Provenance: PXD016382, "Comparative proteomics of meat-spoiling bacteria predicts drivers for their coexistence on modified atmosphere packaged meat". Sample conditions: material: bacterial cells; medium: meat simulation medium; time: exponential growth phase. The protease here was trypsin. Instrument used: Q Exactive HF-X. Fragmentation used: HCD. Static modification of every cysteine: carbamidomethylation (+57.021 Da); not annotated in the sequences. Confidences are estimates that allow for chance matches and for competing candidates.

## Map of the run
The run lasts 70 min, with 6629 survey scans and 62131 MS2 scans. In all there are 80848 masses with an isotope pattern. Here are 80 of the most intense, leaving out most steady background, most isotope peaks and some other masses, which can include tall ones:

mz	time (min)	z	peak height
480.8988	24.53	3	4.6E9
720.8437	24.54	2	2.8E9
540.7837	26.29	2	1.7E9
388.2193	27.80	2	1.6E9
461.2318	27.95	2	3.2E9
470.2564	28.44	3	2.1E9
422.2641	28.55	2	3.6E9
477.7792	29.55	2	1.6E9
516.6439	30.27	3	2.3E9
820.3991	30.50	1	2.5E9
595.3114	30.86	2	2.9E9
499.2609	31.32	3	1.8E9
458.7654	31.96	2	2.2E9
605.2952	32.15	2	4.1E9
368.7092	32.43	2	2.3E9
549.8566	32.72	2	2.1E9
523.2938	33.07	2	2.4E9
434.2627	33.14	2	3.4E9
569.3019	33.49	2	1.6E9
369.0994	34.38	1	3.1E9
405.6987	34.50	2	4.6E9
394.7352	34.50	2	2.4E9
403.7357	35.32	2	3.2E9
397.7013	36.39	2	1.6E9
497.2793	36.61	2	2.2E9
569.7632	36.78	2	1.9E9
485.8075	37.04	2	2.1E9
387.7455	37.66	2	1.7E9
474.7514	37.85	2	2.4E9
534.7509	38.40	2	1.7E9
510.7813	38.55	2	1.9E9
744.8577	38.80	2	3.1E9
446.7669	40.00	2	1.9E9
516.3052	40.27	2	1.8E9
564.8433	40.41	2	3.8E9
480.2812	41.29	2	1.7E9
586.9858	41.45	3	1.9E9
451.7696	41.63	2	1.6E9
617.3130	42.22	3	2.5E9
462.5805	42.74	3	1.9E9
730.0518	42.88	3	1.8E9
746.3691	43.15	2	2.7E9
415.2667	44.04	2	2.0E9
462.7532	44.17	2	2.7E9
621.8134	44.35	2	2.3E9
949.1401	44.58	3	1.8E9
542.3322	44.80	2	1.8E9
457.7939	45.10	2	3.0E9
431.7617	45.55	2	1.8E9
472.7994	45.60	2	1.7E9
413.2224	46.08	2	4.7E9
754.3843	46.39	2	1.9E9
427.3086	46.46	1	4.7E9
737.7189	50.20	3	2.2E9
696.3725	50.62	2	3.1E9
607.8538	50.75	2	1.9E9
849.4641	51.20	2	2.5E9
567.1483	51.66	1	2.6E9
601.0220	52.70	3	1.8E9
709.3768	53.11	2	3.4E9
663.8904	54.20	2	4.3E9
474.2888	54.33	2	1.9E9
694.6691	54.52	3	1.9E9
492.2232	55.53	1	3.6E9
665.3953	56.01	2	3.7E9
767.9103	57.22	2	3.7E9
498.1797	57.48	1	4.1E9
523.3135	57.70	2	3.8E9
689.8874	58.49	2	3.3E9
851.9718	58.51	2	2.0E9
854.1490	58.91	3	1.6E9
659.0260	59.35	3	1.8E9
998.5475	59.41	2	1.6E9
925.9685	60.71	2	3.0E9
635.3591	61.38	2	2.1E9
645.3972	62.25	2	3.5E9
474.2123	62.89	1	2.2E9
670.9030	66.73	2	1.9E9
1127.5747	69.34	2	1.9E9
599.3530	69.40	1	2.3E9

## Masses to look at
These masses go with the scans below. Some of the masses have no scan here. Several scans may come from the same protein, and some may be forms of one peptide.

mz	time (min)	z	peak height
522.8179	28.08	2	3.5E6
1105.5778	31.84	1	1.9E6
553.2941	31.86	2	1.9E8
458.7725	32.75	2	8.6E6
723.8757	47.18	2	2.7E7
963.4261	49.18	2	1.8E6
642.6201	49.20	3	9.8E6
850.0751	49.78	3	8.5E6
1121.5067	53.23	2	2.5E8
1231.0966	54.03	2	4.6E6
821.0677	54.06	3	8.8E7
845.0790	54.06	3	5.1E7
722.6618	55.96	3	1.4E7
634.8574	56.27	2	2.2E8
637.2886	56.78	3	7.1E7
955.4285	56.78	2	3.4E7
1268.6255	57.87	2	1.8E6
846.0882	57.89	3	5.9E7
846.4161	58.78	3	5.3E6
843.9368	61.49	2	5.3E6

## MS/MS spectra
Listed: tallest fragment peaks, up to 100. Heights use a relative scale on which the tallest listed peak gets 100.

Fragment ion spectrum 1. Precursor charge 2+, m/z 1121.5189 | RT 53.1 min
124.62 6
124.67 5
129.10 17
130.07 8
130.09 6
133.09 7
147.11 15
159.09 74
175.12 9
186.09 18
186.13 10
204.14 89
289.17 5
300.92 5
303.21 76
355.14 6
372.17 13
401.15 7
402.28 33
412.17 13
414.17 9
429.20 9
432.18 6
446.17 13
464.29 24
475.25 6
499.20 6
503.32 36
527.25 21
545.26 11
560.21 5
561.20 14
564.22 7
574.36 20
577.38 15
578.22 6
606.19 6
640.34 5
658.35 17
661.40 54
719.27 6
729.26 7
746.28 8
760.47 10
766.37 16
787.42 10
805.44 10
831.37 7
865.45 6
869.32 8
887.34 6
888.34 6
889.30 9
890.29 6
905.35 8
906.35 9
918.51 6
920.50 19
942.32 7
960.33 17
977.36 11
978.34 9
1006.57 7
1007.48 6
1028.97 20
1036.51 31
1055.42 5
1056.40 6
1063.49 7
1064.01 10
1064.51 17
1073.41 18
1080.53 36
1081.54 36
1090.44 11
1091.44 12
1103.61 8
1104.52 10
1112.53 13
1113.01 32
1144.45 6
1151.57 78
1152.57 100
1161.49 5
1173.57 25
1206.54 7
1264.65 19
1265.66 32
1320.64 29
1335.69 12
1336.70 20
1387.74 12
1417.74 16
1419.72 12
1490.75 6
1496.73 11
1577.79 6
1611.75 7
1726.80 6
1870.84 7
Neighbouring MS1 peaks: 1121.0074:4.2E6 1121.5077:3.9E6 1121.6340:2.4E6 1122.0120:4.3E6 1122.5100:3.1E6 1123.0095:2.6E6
Best hit: DNGNYTSAVFHGNVGSFWNR (prob. 99%)
From: LTA synthase family protein (RAK27_01145, A0AAW9K4K4)
Assignments: 159.09 = Imm-W; 175.12 = y1; 289.17 = y2; 401.15 = b4; 475.25 = y3; 564.22 = b5; 766.37 = y6; 865.45 = y7; 1036.51 = y9; 1064.01 = y19(2+); 1064.51 = y19(2+) iso1; 1112.53 = precursor-18(2+); 1113.01 = precursor-17(2+); 1173.57 = y10; 1206.54 = b11; 1320.64 = y11; 1419.72 = y12; 1490.75 = y13; 1577.79 = y14
Likely co-fragmented peptide: ANWGSDDCAIACCVSATVVGK (2+), giving 147.11 = y1; 186.09 = b2; 204.14 = y2; 303.21 = y3; 372.17 = b3; 402.28 = y4; 503.32 = y5; 574.36 = y6; 661.40 = y7; 760.47 = y8; 920.50 = y9; 977.36 = b9; 1080.53 = y10; 1090.44 = b10; 1151.57 = y11; 1264.65 = y12; 1335.69 = y13

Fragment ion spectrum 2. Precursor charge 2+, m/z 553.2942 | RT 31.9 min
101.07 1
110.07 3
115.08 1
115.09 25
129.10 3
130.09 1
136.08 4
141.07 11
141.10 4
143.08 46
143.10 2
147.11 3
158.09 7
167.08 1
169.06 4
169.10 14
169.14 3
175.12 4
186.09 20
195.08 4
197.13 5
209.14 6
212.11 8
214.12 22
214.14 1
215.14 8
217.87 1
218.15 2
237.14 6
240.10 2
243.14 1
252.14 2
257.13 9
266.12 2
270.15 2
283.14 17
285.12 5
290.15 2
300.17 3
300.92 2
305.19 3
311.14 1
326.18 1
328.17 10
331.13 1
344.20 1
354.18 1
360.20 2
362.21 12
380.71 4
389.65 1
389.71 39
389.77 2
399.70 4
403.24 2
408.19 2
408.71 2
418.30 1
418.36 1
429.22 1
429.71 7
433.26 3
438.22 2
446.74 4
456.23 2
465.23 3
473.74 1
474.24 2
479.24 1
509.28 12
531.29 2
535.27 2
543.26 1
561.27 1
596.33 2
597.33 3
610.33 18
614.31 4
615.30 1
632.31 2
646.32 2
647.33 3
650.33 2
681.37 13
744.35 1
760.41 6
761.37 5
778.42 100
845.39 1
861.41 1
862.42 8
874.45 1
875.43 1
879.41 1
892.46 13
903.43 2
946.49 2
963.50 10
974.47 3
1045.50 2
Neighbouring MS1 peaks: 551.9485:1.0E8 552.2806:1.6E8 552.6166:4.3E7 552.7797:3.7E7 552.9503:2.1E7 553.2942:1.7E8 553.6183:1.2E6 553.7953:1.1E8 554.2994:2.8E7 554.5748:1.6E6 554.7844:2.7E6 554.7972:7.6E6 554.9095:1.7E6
Best hit: AAANPATFGSAK (prob. 99%)
From: LTA synthase family protein (RAK27_01145, A0AAW9K4K4)
Assignments: 115.09 = a2; 129.10 = y1-18; 130.09 = y1-17; 141.10 = PA-28 internal; 143.08 = b2; 147.11 = y1; 158.09 = AN-28 internal; 169.10 = PA internal; 186.09 = AN internal; 212.11 = NP internal; 214.12 = b3; 218.15 = y2; 252.14 = PAT-18 internal; 257.13 = AAN internal; 270.15 = PAT internal; 283.14 = ANP internal; 300.17 = a4; 305.19 = y3; 311.14 = b4-17; 328.17 = b4; 344.20 = y4-18; 354.18 = AANP internal; 362.21 = y4; 380.71 = y8-18(2+); 389.71 = y8(2+); 408.19 = b5-17; 438.22 = y9-17(2+); 446.74 = y9(2+); 473.74 = y10-17(2+); 474.24 = PATFG internal; 509.28 = y5; 610.33 = y6; 681.37 = y7; 760.41 = y8-18; 778.42 = y8; 874.45 = y9-18; 892.46 = y9; 946.49 = y10-17; 963.50 = y10

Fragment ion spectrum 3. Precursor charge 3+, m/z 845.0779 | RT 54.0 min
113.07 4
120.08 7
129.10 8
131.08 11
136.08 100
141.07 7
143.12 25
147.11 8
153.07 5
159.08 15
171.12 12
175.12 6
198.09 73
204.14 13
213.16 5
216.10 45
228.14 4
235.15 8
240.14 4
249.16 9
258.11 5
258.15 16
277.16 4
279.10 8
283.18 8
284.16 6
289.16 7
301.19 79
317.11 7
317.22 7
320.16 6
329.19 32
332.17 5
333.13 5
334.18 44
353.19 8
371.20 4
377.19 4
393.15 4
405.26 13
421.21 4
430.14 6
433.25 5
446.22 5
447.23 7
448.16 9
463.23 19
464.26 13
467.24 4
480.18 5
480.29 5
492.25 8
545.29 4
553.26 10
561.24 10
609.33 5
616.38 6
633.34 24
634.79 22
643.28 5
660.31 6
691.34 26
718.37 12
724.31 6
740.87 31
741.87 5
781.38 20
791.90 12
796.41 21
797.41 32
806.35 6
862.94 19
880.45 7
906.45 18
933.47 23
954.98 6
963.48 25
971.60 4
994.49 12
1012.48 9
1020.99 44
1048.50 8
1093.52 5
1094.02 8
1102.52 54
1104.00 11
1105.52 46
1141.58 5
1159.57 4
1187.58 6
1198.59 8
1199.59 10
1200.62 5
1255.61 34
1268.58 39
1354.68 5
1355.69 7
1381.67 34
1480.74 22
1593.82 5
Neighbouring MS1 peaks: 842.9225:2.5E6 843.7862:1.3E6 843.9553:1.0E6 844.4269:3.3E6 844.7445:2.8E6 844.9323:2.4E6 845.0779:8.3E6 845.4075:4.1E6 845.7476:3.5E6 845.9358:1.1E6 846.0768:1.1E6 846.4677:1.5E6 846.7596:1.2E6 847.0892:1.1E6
Best hit: ASGLYDNSMIVLYGDHYGISNSR at M+1 (prob. 99%)
From: LTA synthase family protein (RAK27_01145, A0AAW9K4K4)
Assignments: 131.08 = a2; 136.08 = Imm-Y; 141.07 = b2-18; 143.12 = GL-28 internal; 159.08 = b2; 171.12 = GL internal; 175.12 = y1; 198.09 = b3-18; 213.16 = IV internal; 216.10 = b3; 240.14 = SGL-18 internal; 249.16 = LY-28 internal; 258.15 = SGL internal; 277.16 = LY internal; 279.10 = YD internal; 301.19 = a4; 317.11 = DNS internal; 329.19 = b4; 332.17 = SMI internal; 333.13 = NSM internal; 334.18 = GLY internal; 393.15 = YDN internal; 421.21 = SGLY internal; 433.25 = VLYG internal; 448.16 = DNSM internal; 463.23 = y4; 464.26 = a5; 467.24 = y8(2+); 480.18 = YDNS internal; 492.25 = b5; 553.26 = y10(2+); 633.34 = y6; 634.79 = y11(2+); 691.34 = y12(2+); 740.87 = y13(2+); 796.41 = y7; 797.41 = y14(2+); 862.94 = y15(2+); 906.45 = y16(2+); 933.47 = y8; 963.48 = y17(2+); 1012.48 = y18-17(2+); 1020.99 = y18(2+); 1048.50 = y9; 1093.52 = y19-18(2+); 1094.02 = y19-17(2+); 1102.52 = y19(2+); 1105.52 = y10; 1187.58 = y21(2+); 1268.58 = y11; 1381.67 = y12; 1480.74 = y13; 1593.82 = y14

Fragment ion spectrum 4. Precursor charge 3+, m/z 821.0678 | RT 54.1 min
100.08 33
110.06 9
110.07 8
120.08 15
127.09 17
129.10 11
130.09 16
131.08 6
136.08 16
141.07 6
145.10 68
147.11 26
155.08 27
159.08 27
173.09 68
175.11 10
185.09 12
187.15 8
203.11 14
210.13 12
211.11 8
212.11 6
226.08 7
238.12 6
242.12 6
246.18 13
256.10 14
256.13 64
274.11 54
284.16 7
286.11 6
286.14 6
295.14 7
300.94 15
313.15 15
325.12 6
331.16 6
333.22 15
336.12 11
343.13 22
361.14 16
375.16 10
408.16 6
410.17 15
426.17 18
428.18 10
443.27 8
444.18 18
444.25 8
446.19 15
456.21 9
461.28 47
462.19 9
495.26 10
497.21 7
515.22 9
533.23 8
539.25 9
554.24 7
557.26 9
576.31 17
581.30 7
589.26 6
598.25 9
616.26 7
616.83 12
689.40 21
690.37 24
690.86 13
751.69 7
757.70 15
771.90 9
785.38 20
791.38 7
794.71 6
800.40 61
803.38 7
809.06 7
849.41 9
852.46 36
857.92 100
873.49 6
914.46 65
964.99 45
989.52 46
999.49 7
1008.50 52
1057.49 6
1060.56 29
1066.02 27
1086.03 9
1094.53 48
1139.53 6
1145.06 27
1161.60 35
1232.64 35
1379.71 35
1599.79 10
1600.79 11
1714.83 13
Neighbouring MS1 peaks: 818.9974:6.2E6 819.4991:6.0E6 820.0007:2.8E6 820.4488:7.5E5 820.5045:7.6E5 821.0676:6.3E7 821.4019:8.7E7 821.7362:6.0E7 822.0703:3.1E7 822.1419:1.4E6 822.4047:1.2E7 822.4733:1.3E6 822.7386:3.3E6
Best hit: ATTGDSTIDGYFATAHYLDQSVK (prob. 99%)
From: LTA synthase family protein (RAK27_01145, A0AAW9K4K4)
Assignments: 110.07 = Imm-H; 120.08 = Imm-F; 129.10 = y1-18; 130.09 = y1-17; 131.08 = TG-28 internal; 136.08 = Imm-Y; 141.07 = TG-18 internal; 145.10 = a2; 147.11 = y1; 155.08 = b2-18; 159.08 = TG internal; 173.09 = b2; 175.11 = TT-28 internal; 185.09 = TT-18 internal; 203.11 = TT internal; 246.18 = y2; 256.10 = TGD-18 internal; 256.13 = b3-18; 274.11 = TGD internal; 286.14 = IDG internal; 313.15 = b4-18; 331.16 = b4; 333.22 = y3; 336.12 = DGY internal; 361.14 = TGDS internal; 375.16 = TTGD internal; 428.18 = b5-18; 443.27 = y4-18; 444.25 = y4-17; 446.19 = b5; 461.28 = y4; 495.26 = y8(2+); 515.22 = b6-18; 533.23 = b6; 576.31 = y5; 581.30 = y10(2+); 616.26 = b7-18; 616.83 = y11(2+); 689.40 = y6; 771.90 = y13(2+); 800.40 = y14(2+); 849.41 = y15-17(2+); 852.46 = y7; 857.92 = y15(2+); 914.46 = y16(2+); 964.99 = y17(2+); 989.52 = y8; 999.49 = y18-18(2+); 1008.50 = y18(2+); 1057.49 = y19-17(2+); 1060.56 = y9; 1066.02 = y19(2+); 1094.53 = y20(2+); 1145.06 = y21(2+); 1161.60 = y10; 1232.64 = y11; 1379.71 = y12; 1599.79 = y14; 1600.79 = y14 iso1; 1714.83 = y15

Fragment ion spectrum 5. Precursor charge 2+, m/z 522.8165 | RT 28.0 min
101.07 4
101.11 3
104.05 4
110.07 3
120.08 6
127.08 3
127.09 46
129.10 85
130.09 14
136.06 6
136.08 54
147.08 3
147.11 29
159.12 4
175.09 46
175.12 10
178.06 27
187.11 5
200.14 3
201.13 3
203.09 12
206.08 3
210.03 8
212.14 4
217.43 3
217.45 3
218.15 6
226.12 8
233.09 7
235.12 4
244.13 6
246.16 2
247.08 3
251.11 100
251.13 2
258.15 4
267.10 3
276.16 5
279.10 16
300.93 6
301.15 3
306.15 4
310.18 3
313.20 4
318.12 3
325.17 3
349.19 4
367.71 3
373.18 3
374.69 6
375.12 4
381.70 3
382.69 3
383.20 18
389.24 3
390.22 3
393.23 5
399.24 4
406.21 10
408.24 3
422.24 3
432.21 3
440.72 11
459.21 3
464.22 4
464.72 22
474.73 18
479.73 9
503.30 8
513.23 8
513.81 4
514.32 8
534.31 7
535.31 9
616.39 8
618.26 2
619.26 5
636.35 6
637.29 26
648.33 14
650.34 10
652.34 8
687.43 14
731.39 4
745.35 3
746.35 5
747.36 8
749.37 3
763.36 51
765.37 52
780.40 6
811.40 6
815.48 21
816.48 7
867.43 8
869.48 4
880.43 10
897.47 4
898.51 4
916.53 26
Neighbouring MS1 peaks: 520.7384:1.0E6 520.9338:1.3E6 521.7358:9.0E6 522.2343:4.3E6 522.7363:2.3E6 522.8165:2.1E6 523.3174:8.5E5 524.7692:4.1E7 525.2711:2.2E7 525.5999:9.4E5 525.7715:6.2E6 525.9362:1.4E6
Best hit: KTQAILNTR (prob. 90%)
From: LTA synthase family protein (RAK27_01145, A0AAW9K4K4)
Assignments: 101.07 = Imm-Q; 101.11 = a1; 175.12 = y1; 212.14 = b2-18; 390.22 = y3; 399.24 = y7-18(2+); 503.30 = y4; 513.81 = precursor-18(2+); 616.39 = y5; 687.43 = y6; 815.48 = y7; 916.53 = y8

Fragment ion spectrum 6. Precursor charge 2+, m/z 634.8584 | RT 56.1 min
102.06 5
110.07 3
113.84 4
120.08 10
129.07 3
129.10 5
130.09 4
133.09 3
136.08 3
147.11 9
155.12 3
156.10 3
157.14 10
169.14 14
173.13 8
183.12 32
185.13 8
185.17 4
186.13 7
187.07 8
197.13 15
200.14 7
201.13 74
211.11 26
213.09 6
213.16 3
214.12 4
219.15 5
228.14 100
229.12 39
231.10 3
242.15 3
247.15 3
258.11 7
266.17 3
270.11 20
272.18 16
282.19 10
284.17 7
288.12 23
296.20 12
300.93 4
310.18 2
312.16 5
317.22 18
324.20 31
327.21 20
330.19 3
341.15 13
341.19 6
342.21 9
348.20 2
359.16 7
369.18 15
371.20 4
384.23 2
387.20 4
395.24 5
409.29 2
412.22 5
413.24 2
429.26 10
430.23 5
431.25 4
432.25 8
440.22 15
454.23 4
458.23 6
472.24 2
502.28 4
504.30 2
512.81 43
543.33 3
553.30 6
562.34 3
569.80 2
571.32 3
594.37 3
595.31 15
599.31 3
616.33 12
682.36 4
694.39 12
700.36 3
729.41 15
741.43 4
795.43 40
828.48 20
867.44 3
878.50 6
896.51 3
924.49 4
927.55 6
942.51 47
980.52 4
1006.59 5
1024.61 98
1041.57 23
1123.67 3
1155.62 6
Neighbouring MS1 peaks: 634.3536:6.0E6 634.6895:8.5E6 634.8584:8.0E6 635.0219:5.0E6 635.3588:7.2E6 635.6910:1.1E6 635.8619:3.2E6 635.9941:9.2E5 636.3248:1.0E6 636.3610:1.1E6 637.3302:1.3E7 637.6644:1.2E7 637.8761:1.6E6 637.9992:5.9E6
Best hit: LNVFTVYDGIK (prob. 99%)
From: LTA synthase family protein (RAK27_01145, A0AAW9K4K4)
Assignments: 120.08 = Imm-F; 129.10 = y1-18; 130.09 = y1-17; 136.08 = Imm-Y; 147.11 = y1; 200.14 = a2; 211.11 = b2-17; 228.14 = b2; 310.18 = b3-17; 317.22 = y3; 327.21 = b3; 330.19 = VFT-18 internal; 348.20 = VFT internal; 432.25 = y4; 569.80 = y10-17(2+); 595.31 = y5; 694.39 = y6; 795.43 = y7; 924.49 = y8-18; 942.51 = y8; 1041.57 = y9; 1155.62 = y10

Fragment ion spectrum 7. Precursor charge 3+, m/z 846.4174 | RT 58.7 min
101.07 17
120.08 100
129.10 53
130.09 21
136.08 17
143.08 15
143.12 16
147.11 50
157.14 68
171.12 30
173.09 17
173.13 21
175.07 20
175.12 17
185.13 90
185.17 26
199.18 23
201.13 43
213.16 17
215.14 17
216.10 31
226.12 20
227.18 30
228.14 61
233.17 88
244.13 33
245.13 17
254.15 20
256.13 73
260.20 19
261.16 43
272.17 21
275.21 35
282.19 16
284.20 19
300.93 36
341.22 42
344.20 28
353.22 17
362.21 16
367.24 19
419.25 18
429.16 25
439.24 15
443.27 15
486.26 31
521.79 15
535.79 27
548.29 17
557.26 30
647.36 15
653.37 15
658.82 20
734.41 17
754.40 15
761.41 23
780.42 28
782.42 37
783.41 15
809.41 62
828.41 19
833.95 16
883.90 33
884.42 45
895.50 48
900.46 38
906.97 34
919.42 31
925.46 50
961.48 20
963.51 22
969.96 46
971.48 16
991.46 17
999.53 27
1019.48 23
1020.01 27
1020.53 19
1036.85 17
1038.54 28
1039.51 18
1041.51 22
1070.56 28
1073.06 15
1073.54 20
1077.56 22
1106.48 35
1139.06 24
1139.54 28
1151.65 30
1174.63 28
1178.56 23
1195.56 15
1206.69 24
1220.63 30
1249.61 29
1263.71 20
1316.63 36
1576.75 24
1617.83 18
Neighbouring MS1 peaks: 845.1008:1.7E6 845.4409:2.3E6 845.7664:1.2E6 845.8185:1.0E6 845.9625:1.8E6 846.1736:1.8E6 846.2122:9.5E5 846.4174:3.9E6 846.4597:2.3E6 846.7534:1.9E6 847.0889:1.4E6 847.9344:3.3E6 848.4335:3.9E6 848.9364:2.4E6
Best hit: FLTVTN(+0.98)HFPYPLDDDNVEFPR (prob. 70%) or FLTVTNHFPYPLDDDNVEFPR at M+1 (prob. 20%)
From: LTA synthase family protein (RAK27_01145, A0AAW9K4K4)
Assignments (first sequence): 120.08 = Imm-F; 136.08 = Imm-Y; 175.12 = y1; 233.17 = a2; 261.16 = b2; 272.17 = y2; 344.20 = b3-18; 362.21 = b3; 419.25 = y3; 443.27 = b4-18; 548.29 = y4; 647.36 = y5; 658.82 = y11(2+); 761.41 = y6; 961.48 = b8; 991.46 = y8; 1041.51 = b9-17; 1106.48 = y9; 1139.06 = y19(2+); 1195.56 = y20(2+); 1316.63 = y11; 1576.75 = y13

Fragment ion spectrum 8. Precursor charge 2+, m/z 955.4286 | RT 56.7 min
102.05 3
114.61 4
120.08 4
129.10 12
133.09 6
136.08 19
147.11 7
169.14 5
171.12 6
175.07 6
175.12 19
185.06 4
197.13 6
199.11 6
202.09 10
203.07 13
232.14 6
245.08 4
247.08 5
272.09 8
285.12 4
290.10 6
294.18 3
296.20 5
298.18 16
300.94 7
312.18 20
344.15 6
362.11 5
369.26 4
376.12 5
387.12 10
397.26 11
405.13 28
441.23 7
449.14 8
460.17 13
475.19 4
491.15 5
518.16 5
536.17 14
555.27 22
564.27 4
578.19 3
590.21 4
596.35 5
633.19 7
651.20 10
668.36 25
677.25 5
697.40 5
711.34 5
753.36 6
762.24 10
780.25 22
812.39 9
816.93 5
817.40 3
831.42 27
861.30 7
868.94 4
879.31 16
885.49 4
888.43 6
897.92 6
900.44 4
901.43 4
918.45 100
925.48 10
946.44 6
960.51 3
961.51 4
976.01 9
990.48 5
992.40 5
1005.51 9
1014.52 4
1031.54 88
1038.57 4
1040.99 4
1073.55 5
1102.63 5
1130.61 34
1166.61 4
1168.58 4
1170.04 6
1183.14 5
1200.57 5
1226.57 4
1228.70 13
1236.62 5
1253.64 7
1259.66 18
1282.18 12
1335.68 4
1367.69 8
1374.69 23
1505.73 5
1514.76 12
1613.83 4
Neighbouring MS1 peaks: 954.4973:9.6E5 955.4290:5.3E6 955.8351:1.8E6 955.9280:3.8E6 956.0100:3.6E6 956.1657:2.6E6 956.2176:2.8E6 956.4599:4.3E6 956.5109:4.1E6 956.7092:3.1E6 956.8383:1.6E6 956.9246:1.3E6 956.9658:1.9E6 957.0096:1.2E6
Best hit: DSSDMDEVISYLNEHR (prob. 99%)
From: LTA synthase family protein (RAK27_01145, A0AAW9K4K4)
Assignments: 136.08 = Imm-Y; 175.07 = a2; 175.12 = y1; 185.06 = b2-18; 203.07 = b2; 245.08 = DE internal; 247.08 = DM internal; 272.09 = b3-18; 290.10 = b3; 312.18 = y2; 344.15 = DEV internal; 362.11 = DMD internal; 376.12 = MDE internal; 387.12 = b4-18; 405.13 = b4; 441.23 = y3; 449.14 = SDMD internal; 475.19 = MDEV internal; 491.15 = DMDE internal; 518.16 = b5-18; 536.17 = b5; 555.27 = y4; 633.19 = b6-18; 651.20 = b6; 668.36 = y5; 753.36 = y12(2+); 762.24 = b7-18; 780.25 = b7; 831.42 = y6; 861.30 = b8-18; 879.31 = b8; 897.92 = y15(2+); 900.44 = y7-18; 901.43 = y7-17; 918.45 = y7; 992.40 = b9; 1014.52 = y8-17; 1031.54 = y8; 1130.61 = y9; 1259.66 = y10; 1374.69 = y11; 1505.73 = y12

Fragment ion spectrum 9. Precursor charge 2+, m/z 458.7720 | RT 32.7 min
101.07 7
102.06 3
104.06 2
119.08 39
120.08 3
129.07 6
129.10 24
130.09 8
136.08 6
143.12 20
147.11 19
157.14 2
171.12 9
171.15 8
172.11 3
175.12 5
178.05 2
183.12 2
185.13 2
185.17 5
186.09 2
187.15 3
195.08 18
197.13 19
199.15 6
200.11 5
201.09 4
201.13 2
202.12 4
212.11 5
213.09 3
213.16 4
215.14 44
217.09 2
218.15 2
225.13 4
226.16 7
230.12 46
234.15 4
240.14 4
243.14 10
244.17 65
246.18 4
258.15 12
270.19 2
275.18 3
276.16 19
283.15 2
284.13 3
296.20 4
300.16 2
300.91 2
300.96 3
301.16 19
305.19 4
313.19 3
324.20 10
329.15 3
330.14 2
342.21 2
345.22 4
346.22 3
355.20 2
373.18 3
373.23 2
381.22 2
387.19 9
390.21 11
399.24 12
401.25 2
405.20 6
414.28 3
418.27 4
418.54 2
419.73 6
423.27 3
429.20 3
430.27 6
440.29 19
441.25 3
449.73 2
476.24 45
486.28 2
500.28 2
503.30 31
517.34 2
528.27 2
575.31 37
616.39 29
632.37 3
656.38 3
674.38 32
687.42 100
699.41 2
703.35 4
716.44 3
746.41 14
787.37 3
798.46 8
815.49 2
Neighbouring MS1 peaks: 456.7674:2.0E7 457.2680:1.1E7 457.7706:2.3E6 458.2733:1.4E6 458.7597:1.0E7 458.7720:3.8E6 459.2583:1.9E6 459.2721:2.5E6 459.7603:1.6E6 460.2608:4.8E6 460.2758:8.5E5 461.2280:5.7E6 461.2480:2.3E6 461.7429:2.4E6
Against scan 5, this peptide measures about 128.09 Da lighter. Shared peaks include scan 5's y1, y3, y4, y5, y6 and y7.
Best hit: TQAILNTR (prob. 98%)
From: LTA synthase family protein (RAK27_01145, A0AAW9K4K4)
Assignments: 101.07 = Imm-Q; 175.12 = y1; 202.12 = a2; 212.11 = b2-18; 213.09 = b2-17; 230.12 = b2; 283.15 = b3-18; 284.13 = b3-17; 301.16 = b3; 313.19 = QAI internal; 373.18 = y3-17; 390.21 = y3; 399.24 = y7-18(2+); 486.28 = y4-17; 503.30 = y4; 616.39 = y5; 687.42 = y6; 798.46 = y7-17; 815.49 = y7
Likely co-fragmented peptide: AVNDVIASK (2+), giving 147.11 = y1; 171.12 = b2; 234.15 = y2; 305.19 = y3; 418.27 = y4; 517.34 = y5; 632.37 = y6; 746.41 = y7

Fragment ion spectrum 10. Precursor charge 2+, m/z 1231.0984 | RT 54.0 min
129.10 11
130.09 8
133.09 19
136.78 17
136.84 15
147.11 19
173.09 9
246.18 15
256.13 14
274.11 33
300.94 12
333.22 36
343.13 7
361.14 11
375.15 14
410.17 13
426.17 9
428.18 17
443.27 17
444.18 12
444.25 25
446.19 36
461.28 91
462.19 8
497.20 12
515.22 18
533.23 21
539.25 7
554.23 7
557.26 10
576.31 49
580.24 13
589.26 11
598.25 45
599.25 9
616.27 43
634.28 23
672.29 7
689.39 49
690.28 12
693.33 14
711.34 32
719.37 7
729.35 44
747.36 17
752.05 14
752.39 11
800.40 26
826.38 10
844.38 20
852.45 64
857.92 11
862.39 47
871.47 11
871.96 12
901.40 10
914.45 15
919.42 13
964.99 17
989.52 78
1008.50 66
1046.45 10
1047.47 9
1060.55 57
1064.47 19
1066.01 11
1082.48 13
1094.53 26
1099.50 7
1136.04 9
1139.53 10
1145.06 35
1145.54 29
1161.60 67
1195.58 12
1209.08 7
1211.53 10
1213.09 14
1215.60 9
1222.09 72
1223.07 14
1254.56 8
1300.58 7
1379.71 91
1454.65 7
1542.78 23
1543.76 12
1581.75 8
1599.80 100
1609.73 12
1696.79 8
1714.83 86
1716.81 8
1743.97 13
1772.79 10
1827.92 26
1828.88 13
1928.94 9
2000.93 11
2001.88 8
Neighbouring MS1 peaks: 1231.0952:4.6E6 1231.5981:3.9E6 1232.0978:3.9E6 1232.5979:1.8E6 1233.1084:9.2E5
The same neutral mass as scan 4, in a different charge state and at about the same time. Recurring here: that scan's y15, y15(2+), y16(2+), y17(2+), y18(2+), y19(2+), y20(2+) and y21(2+).
Best hit: ATTGDSTIDGYFATAHYLDQSVK (prob. 99%)
From: LTA synthase family protein (RAK27_01145, A0AAW9K4K4)
Assignments: 129.10 = y1-18; 130.09 = y1-17; 147.11 = y1; 173.09 = b2; 246.18 = y2; 256.13 = b3-18; 274.11 = TGD internal; 333.22 = y3; 361.14 = TGDS internal; 375.15 = TTGD internal; 428.18 = b5-18; 443.27 = y4-18; 444.25 = y4-17; 446.19 = b5; 461.28 = y4; 515.22 = b6-18; 533.23 = b6; 576.31 = y5; 616.27 = b7-18; 634.28 = b7; 689.39 = y6; 729.35 = b8-18; 747.36 = b8; 800.40 = y14(2+); 844.38 = b9-18; 852.45 = y7; 857.92 = y15(2+); 862.39 = b9; 901.40 = b10-18; 914.45 = y16(2+); 919.42 = b10; 964.99 = y17(2+); 989.52 = y8; 1008.50 = y18(2+); 1060.55 = y9; 1064.47 = b11-18; 1066.01 = y19(2+); 1082.48 = b11; 1094.53 = y20(2+); 1099.50 = b21-18(2+); 1136.04 = y21-18(2+); 1145.06 = y21(2+); 1161.60 = y10; 1195.58 = y22(2+); 1211.53 = b12-18; 1222.09 = precursor-18(2+); 1300.58 = b13; 1379.71 = y12; 1454.65 = b15-18; 1542.78 = y13; 1599.80 = y14; 1609.73 = b16; 1714.83 = y15; 1772.79 = b17; 1827.92 = y16; 2000.93 = b19

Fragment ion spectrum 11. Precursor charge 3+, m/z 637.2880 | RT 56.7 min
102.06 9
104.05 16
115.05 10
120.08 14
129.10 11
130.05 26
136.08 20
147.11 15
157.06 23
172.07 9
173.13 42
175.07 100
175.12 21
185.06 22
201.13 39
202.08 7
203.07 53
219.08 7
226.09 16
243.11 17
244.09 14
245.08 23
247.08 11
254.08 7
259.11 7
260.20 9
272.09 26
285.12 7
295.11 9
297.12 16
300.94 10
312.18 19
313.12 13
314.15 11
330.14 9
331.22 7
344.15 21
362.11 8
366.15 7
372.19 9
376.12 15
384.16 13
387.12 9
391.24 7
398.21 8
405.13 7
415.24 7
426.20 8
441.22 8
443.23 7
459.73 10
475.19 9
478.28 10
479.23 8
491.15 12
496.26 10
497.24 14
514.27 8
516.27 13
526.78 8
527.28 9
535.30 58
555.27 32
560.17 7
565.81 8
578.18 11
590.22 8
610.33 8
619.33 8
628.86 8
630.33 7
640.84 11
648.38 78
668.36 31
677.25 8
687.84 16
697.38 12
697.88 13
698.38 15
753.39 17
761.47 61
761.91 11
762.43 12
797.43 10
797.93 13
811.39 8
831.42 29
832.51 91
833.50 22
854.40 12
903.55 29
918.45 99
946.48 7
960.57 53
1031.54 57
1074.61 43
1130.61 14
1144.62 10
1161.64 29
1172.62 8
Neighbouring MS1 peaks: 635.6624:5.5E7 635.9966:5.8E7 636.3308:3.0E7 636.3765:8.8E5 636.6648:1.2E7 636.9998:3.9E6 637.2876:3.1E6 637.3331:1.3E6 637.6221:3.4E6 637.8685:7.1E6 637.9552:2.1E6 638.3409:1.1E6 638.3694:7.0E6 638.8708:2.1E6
Same neutral mass as scan 8, at another charge and at about the same time. Shared peaks include that scan's y2, y3, y4, y5, y6, y7, y8 and y9.
Best hit: DSSDMDEVISYLNEHR (prob. 99%)
From: LTA synthase family protein (RAK27_01145, A0AAW9K4K4)
Assignments: 102.06 = Imm-E; 104.05 = Imm-M; 136.08 = Imm-Y; 175.07 = a2; 175.12 = y1; 185.06 = b2-18; 203.07 = b2; 272.09 = b3-18; 312.18 = y2; 344.15 = DEV internal; 362.11 = DMD internal; 376.12 = MDE internal; 387.12 = b4-18; 405.13 = b4; 441.22 = y3; 459.73 = y7(2+); 475.19 = MDEV internal; 491.15 = DMDE internal; 516.27 = y8(2+); 555.27 = y4; 565.81 = y9(2+); 630.33 = y10(2+); 668.36 = y5; 687.84 = y11(2+); 831.42 = y6; 854.40 = y14(2+); 918.45 = y7; 1031.54 = y8; 1130.61 = y9

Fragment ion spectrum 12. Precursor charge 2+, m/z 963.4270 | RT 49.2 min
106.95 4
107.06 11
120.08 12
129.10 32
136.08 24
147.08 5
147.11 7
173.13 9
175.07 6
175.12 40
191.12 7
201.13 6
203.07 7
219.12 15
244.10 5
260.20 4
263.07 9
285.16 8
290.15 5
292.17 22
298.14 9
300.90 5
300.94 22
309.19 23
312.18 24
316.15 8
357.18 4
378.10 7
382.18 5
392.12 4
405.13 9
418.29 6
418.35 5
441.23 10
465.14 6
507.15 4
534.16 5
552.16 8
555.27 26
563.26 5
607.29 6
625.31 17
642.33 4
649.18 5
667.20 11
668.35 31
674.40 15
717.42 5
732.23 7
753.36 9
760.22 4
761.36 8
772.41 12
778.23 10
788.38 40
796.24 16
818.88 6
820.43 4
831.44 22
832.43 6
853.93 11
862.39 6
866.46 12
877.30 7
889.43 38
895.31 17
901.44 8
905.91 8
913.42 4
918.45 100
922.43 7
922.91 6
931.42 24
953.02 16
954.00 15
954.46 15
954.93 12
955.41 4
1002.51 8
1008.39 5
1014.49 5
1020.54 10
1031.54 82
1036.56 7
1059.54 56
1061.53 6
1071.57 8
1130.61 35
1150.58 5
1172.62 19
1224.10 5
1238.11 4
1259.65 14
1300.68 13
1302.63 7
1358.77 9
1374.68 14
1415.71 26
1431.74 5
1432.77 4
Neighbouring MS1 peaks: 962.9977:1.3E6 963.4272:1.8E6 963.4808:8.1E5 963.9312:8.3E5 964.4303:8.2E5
Relative to scan 8, this peptide measures about 16.00 Da heavier. The peaks in common include that scan's y3, y4, y5, y7, y8, y9, y10 and y11. Moved by the same mass: scan 8's b5 to 552.16, b6 to 667.20, b7 to 796.24, b8 to 895.31, b9 to 1008.39.
Best hit: DSSDM(+15.99)DEVISYLNEHR (prob. 99%)
From: LTA synthase family protein (RAK27_01145, A0AAW9K4K4)
Assignments: 136.08 = Imm-Y; 173.13 = IS-28 internal; 175.07 = a2; 175.12 = y1; 201.13 = IS internal; 203.07 = b2; 244.10 = NE internal; 263.07 = DM(+15.99) internal; 312.18 = y2; 357.18 = LNE internal; 378.10 = DM(+15.99)D internal; 392.12 = M(+15.99)DE internal; 405.13 = b4; 441.23 = y3; 465.14 = SDM(+15.99)D internal; 507.15 = DM(+15.99)DE internal; 534.16 = b5-18; 552.16 = b5; 555.27 = y4; 649.18 = b6-18; 667.20 = b6; 668.35 = y5; 761.36 = y12(2+); 778.23 = b7-18; 796.24 = b7; 818.88 = y13(2+); 862.39 = y14(2+); 877.30 = b8-18; 895.31 = b8; 901.44 = y7-17; 905.91 = y15(2+); 918.45 = y7; 931.42 = precursor-64(2+); 1008.39 = b9; 1031.54 = y8; 1130.61 = y9; 1259.65 = y10; 1374.68 = y11

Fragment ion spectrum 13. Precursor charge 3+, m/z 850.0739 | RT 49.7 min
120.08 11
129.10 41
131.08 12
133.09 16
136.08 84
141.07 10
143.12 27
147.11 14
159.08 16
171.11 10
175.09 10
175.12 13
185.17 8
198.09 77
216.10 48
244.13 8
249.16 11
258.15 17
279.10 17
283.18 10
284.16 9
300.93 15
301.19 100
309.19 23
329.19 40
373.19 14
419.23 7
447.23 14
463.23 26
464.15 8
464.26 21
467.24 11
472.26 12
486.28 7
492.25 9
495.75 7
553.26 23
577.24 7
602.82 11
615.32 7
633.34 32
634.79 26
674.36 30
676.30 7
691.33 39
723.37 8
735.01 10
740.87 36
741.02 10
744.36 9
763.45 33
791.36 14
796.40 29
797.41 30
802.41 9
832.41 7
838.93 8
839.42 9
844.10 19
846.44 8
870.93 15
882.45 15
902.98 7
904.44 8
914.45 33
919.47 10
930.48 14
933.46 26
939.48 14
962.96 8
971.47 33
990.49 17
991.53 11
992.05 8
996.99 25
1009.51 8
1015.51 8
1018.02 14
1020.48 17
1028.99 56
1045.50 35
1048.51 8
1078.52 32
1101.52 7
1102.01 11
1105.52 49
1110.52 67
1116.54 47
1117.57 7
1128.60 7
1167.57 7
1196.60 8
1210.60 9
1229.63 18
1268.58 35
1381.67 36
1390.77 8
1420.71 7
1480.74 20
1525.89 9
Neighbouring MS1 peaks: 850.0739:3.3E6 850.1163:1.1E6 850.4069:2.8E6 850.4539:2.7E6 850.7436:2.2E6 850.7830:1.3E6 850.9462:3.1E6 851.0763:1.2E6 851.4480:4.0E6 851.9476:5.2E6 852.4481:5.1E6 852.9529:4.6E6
Best hit: ASGLYDNSM(+15.99)IVLYGDHYGISNSR (prob. 99%)
From: LTA synthase family protein (RAK27_01145, A0AAW9K4K4)
Assignments: 131.08 = a2; 136.08 = Imm-Y; 141.07 = b2-18; 143.12 = GL-28 internal; 159.08 = b2; 171.11 = GL internal; 175.12 = y1; 198.09 = b3-18; 216.10 = b3; 258.15 = SGL internal; 279.10 = YD internal; 301.19 = a4; 329.19 = b4; 447.23 = SM(+15.99)IV internal; 463.23 = y4; 464.15 = DNSM(+15.99) internal; 464.26 = a5; 467.24 = y8(2+); 492.25 = b5; 553.26 = y10(2+); 633.34 = y6; 634.79 = y11(2+); 691.33 = y12(2+); 740.87 = y13(2+); 796.40 = y7; 797.41 = y14(2+); 838.93 = y15-64(2+); 870.93 = y15(2+); 882.45 = y16-64(2+); 914.45 = y16(2+); 933.46 = y8; 939.48 = y17-64(2+); 962.96 = y17-17(2+); 971.47 = y17(2+); 996.99 = y18-64(2+); 1020.48 = y18-17(2+); 1028.99 = y18(2+); 1078.52 = y19-64(2+); 1101.52 = y19-18(2+); 1102.01 = y19-17(2+); 1105.52 = y10; 1110.52 = y19(2+); 1268.58 = y11; 1381.67 = y12; 1480.74 = y13

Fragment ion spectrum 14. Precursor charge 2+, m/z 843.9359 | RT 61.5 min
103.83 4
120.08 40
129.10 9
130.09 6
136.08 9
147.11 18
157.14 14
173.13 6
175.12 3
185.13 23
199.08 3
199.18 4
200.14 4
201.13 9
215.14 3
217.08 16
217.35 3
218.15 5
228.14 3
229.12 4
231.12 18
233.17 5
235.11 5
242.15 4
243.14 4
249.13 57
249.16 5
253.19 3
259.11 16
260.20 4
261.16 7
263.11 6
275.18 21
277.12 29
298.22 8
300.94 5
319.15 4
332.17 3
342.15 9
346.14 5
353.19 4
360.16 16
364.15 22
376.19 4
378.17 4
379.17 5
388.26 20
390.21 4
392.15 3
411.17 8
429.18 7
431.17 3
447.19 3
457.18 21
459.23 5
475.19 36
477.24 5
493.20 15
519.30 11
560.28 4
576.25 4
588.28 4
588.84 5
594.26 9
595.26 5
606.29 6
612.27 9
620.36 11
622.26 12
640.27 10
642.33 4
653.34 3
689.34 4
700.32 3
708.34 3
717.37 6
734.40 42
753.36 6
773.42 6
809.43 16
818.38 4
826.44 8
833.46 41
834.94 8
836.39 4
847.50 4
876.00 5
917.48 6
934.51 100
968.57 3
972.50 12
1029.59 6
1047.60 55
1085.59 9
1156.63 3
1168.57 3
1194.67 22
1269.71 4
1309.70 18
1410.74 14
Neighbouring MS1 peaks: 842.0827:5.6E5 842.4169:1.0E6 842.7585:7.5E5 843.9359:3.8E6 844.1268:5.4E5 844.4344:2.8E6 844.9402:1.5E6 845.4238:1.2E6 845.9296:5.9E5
Best hit: EFTDFLTVNTMLGAK (prob. 99%)
From: LTA synthase family protein (RAK27_01145, A0AAW9K4K4)
Assignments: 120.08 = Imm-F; 129.10 = y1-18; 130.09 = y1-17; 147.11 = y1; 199.08 = TD-18 internal; 200.14 = y2-18; 201.13 = y2-17; 215.14 = LT internal; 217.08 = TD internal; 218.15 = y2; 233.17 = FL-28 internal; 235.11 = DF-28 internal; 242.15 = LGA internal; 249.13 = a2; 259.11 = b2-18; 261.16 = FL internal; 263.11 = DF internal; 275.18 = y3; 277.12 = b2; 346.14 = FTD-18 internal; 360.16 = b3-18; 364.15 = FTD internal; 376.19 = DFL internal; 378.17 = b3; 388.26 = y4; 475.19 = b4-18; 477.24 = TDFL internal; 493.20 = b4; 519.30 = y5; 588.84 = y11-18(2+); 612.27 = a5; 620.36 = y6; 622.26 = b5-18; 640.27 = b5; 717.37 = y7-17; 734.40 = y7; 753.36 = b6; 833.46 = y8; 836.39 = b7-18; 917.48 = y9-17; 934.51 = y9; 1029.59 = y10-18; 1047.60 = y10; 1168.57 = b10; 1194.67 = y11; 1309.70 = y12; 1410.74 = y13

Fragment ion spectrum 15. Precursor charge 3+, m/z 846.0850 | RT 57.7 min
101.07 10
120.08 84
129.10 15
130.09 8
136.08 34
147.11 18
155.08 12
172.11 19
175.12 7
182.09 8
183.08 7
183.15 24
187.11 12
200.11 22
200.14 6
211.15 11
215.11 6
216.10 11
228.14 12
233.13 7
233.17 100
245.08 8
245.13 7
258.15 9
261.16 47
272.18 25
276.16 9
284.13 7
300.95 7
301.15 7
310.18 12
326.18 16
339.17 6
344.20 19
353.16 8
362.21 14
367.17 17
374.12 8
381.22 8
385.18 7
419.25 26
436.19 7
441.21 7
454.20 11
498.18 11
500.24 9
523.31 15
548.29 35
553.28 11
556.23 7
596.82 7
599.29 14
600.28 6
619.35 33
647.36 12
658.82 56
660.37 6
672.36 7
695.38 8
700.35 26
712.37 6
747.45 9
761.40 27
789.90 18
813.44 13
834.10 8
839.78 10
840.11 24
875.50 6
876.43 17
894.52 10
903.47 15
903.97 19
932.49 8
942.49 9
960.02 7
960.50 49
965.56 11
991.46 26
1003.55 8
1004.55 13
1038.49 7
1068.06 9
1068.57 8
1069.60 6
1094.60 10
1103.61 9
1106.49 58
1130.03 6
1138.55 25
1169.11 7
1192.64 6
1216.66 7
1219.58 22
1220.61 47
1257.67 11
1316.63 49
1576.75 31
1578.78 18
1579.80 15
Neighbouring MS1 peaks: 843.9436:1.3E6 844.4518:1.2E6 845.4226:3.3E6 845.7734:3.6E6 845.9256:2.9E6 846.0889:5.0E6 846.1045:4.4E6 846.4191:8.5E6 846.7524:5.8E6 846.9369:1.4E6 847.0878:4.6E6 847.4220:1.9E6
Best hit: FLTVTNHFPYPLDDDNVEFPR (prob. 99%)
From: LTA synthase family protein (RAK27_01145, A0AAW9K4K4)
Assignments: 120.08 = Imm-F; 136.08 = Imm-Y; 175.12 = y1; 183.15 = PL-28 internal; 211.15 = PL internal; 216.10 = TN internal; 233.17 = a2; 245.13 = FP internal; 261.16 = b2; 272.18 = y2; 326.18 = PLD internal; 344.20 = b3-18; 353.16 = TNH internal; 362.21 = b3; 419.25 = y3; 441.21 = PLDD internal; 548.29 = y4; 556.23 = PLDDD internal; 647.36 = y5; 658.82 = y11(2+); 761.40 = y6; 813.44 = b7; 876.43 = y7; 942.49 = b8-18; 960.50 = b8; 991.46 = y8; 1038.49 = y17(2+); 1106.49 = y9; 1130.03 = y19-17(2+); 1138.55 = y19(2+); 1219.58 = y10; 1316.63 = y11; 1576.75 = y13
Likely co-fragmented peptide: QATTSQINIGTYYEAFKPFVEK (3+), giving 147.11 = y1; 200.11 = b2; 276.16 = y2; 301.15 = b3; 619.35 = y5; 747.45 = y6; 894.52 = y7; 965.56 = y8; 1094.60 = y9; 1257.67 = y10

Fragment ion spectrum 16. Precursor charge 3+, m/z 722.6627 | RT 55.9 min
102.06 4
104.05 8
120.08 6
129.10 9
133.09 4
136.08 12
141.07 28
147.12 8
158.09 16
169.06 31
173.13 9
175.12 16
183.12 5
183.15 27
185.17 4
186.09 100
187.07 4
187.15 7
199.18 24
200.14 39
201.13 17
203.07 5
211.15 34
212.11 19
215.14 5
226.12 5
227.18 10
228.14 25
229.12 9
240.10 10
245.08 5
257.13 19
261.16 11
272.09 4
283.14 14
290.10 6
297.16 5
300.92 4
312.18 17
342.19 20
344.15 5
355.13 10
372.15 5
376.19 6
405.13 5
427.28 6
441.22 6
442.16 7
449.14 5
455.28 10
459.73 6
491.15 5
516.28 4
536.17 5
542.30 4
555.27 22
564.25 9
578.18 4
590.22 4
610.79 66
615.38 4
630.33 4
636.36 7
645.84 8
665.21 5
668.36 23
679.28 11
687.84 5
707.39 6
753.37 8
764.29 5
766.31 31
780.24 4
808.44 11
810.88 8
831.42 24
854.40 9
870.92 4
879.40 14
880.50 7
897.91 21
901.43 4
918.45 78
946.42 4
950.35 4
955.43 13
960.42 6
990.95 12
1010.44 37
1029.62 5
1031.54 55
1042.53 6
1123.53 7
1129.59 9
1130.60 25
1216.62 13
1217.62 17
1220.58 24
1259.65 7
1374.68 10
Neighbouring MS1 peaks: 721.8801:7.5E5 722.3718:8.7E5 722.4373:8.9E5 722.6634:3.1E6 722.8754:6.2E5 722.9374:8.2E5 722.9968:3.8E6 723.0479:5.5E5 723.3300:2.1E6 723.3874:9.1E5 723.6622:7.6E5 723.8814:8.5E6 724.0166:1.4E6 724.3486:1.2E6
Compared with scan 8, this peptide measures about 256.12 Da heavier. Shared peaks include scan 8's y6, y7, y8, y9, y10, y11, y12(2+) and y15(2+).
Best hit: ANADSSDMDEVISYLNEHR (prob. 99%)
From: LTA synthase family protein (RAK27_01145, A0AAW9K4K4)
Assignments: 102.06 = Imm-E; 104.05 = Imm-M; 136.08 = Imm-Y; 158.09 = a2; 169.06 = b2-17; 173.13 = IS-28 internal; 175.12 = y1; 183.12 = IS-18 internal; 186.09 = b2; 187.07 = AD internal; 200.14 = LN-28 internal; 201.13 = IS internal; 203.07 = DS internal; 228.14 = LN internal; 229.12 = EV internal; 240.10 = b3-17; 245.08 = DE internal; 257.13 = b3; 272.09 = DSS-18 internal; 290.10 = DSS internal; 312.18 = y2; 344.15 = DEV internal; 355.13 = b4-17; 372.15 = b4; 405.13 = DSSD internal; 441.22 = y3; 442.16 = b5-17; 449.14 = SDMD internal; 459.73 = y7(2+); 491.15 = DMDE internal; 516.28 = y8(2+); 555.27 = y4; 630.33 = y10(2+); 668.36 = y5; 687.84 = y11(2+); 753.37 = y12(2+); 810.88 = y13(2+); 831.42 = y6; 854.40 = y14(2+); 897.91 = y15(2+); 901.43 = y7-17; 918.45 = y7; 946.42 = y16-18(2+); 955.43 = y16(2+); 990.95 = y17(2+); 1031.54 = y8; 1130.60 = y9; 1259.65 = y10; 1374.68 = y11

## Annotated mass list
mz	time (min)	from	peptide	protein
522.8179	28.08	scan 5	KTQAILNTR	LTA synthase family protein (A0AAW9K4K4)
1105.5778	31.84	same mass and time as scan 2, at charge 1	AAANPATFGSAK	LTA synthase family protein (A0AAW9K4K4)
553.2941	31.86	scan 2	AAANPATFGSAK	LTA synthase family protein (A0AAW9K4K4)
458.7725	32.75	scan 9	TQAILNTR	LTA synthase family protein (A0AAW9K4K4)
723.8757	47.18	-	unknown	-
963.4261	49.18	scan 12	DSSDM(+15.99)DEVISYLNEHR	LTA synthase family protein (A0AAW9K4K4)
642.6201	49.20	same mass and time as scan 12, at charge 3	DSSDM(+15.99)DEVISYLNEHR	LTA synthase family protein (A0AAW9K4K4)
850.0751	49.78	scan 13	ASGLYDNSM(+15.99)IVLYGDHYGISNSR	LTA synthase family protein (A0AAW9K4K4)
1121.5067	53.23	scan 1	DNGNYTSAVFHGNVGSFWNR	LTA synthase family protein (A0AAW9K4K4)
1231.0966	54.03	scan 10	ATTGDSTIDGYFATAHYLDQSVK	LTA synthase family protein (A0AAW9K4K4)
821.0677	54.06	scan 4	ATTGDSTIDGYFATAHYLDQSVK	LTA synthase family protein (A0AAW9K4K4)
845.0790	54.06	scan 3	ASGLYDNSMIVLYGDHYGISNSR at M+1	LTA synthase family protein (A0AAW9K4K4)
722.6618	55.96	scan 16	ANADSSDMDEVISYLNEHR	LTA synthase family protein (A0AAW9K4K4)
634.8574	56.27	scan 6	LNVFTVYDGIK	LTA synthase family protein (A0AAW9K4K4)
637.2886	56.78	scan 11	DSSDMDEVISYLNEHR	LTA synthase family protein (A0AAW9K4K4)
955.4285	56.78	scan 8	DSSDMDEVISYLNEHR	LTA synthase family protein (A0AAW9K4K4)
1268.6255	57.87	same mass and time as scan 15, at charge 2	FLTVTNHFPYPLDDDNVEFPR	LTA synthase family protein (A0AAW9K4K4)
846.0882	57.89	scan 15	FLTVTNHFPYPLDDDNVEFPR	LTA synthase family protein (A0AAW9K4K4)
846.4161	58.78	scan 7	FLTVTN(+0.98)HFPYPLDDDNVEFPR (uncertain)	LTA synthase family protein (A0AAW9K4K4)
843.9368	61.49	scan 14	EFTDFLTVNTMLGAK	LTA synthase family protein (A0AAW9K4K4)

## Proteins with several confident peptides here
- Scans 1, 2, 3, 4, 5, 6, 7, 8, 9, 10, 11, 12, 13, 14, 15 and 16: 11 peptides of LTA synthase family protein (RAK27_01145, A0AAW9K4K4). These scans cover residues 6-14, 98-112, 202-212, 221-251, 348-367, 421-464 and 472-494 of its 724 residues.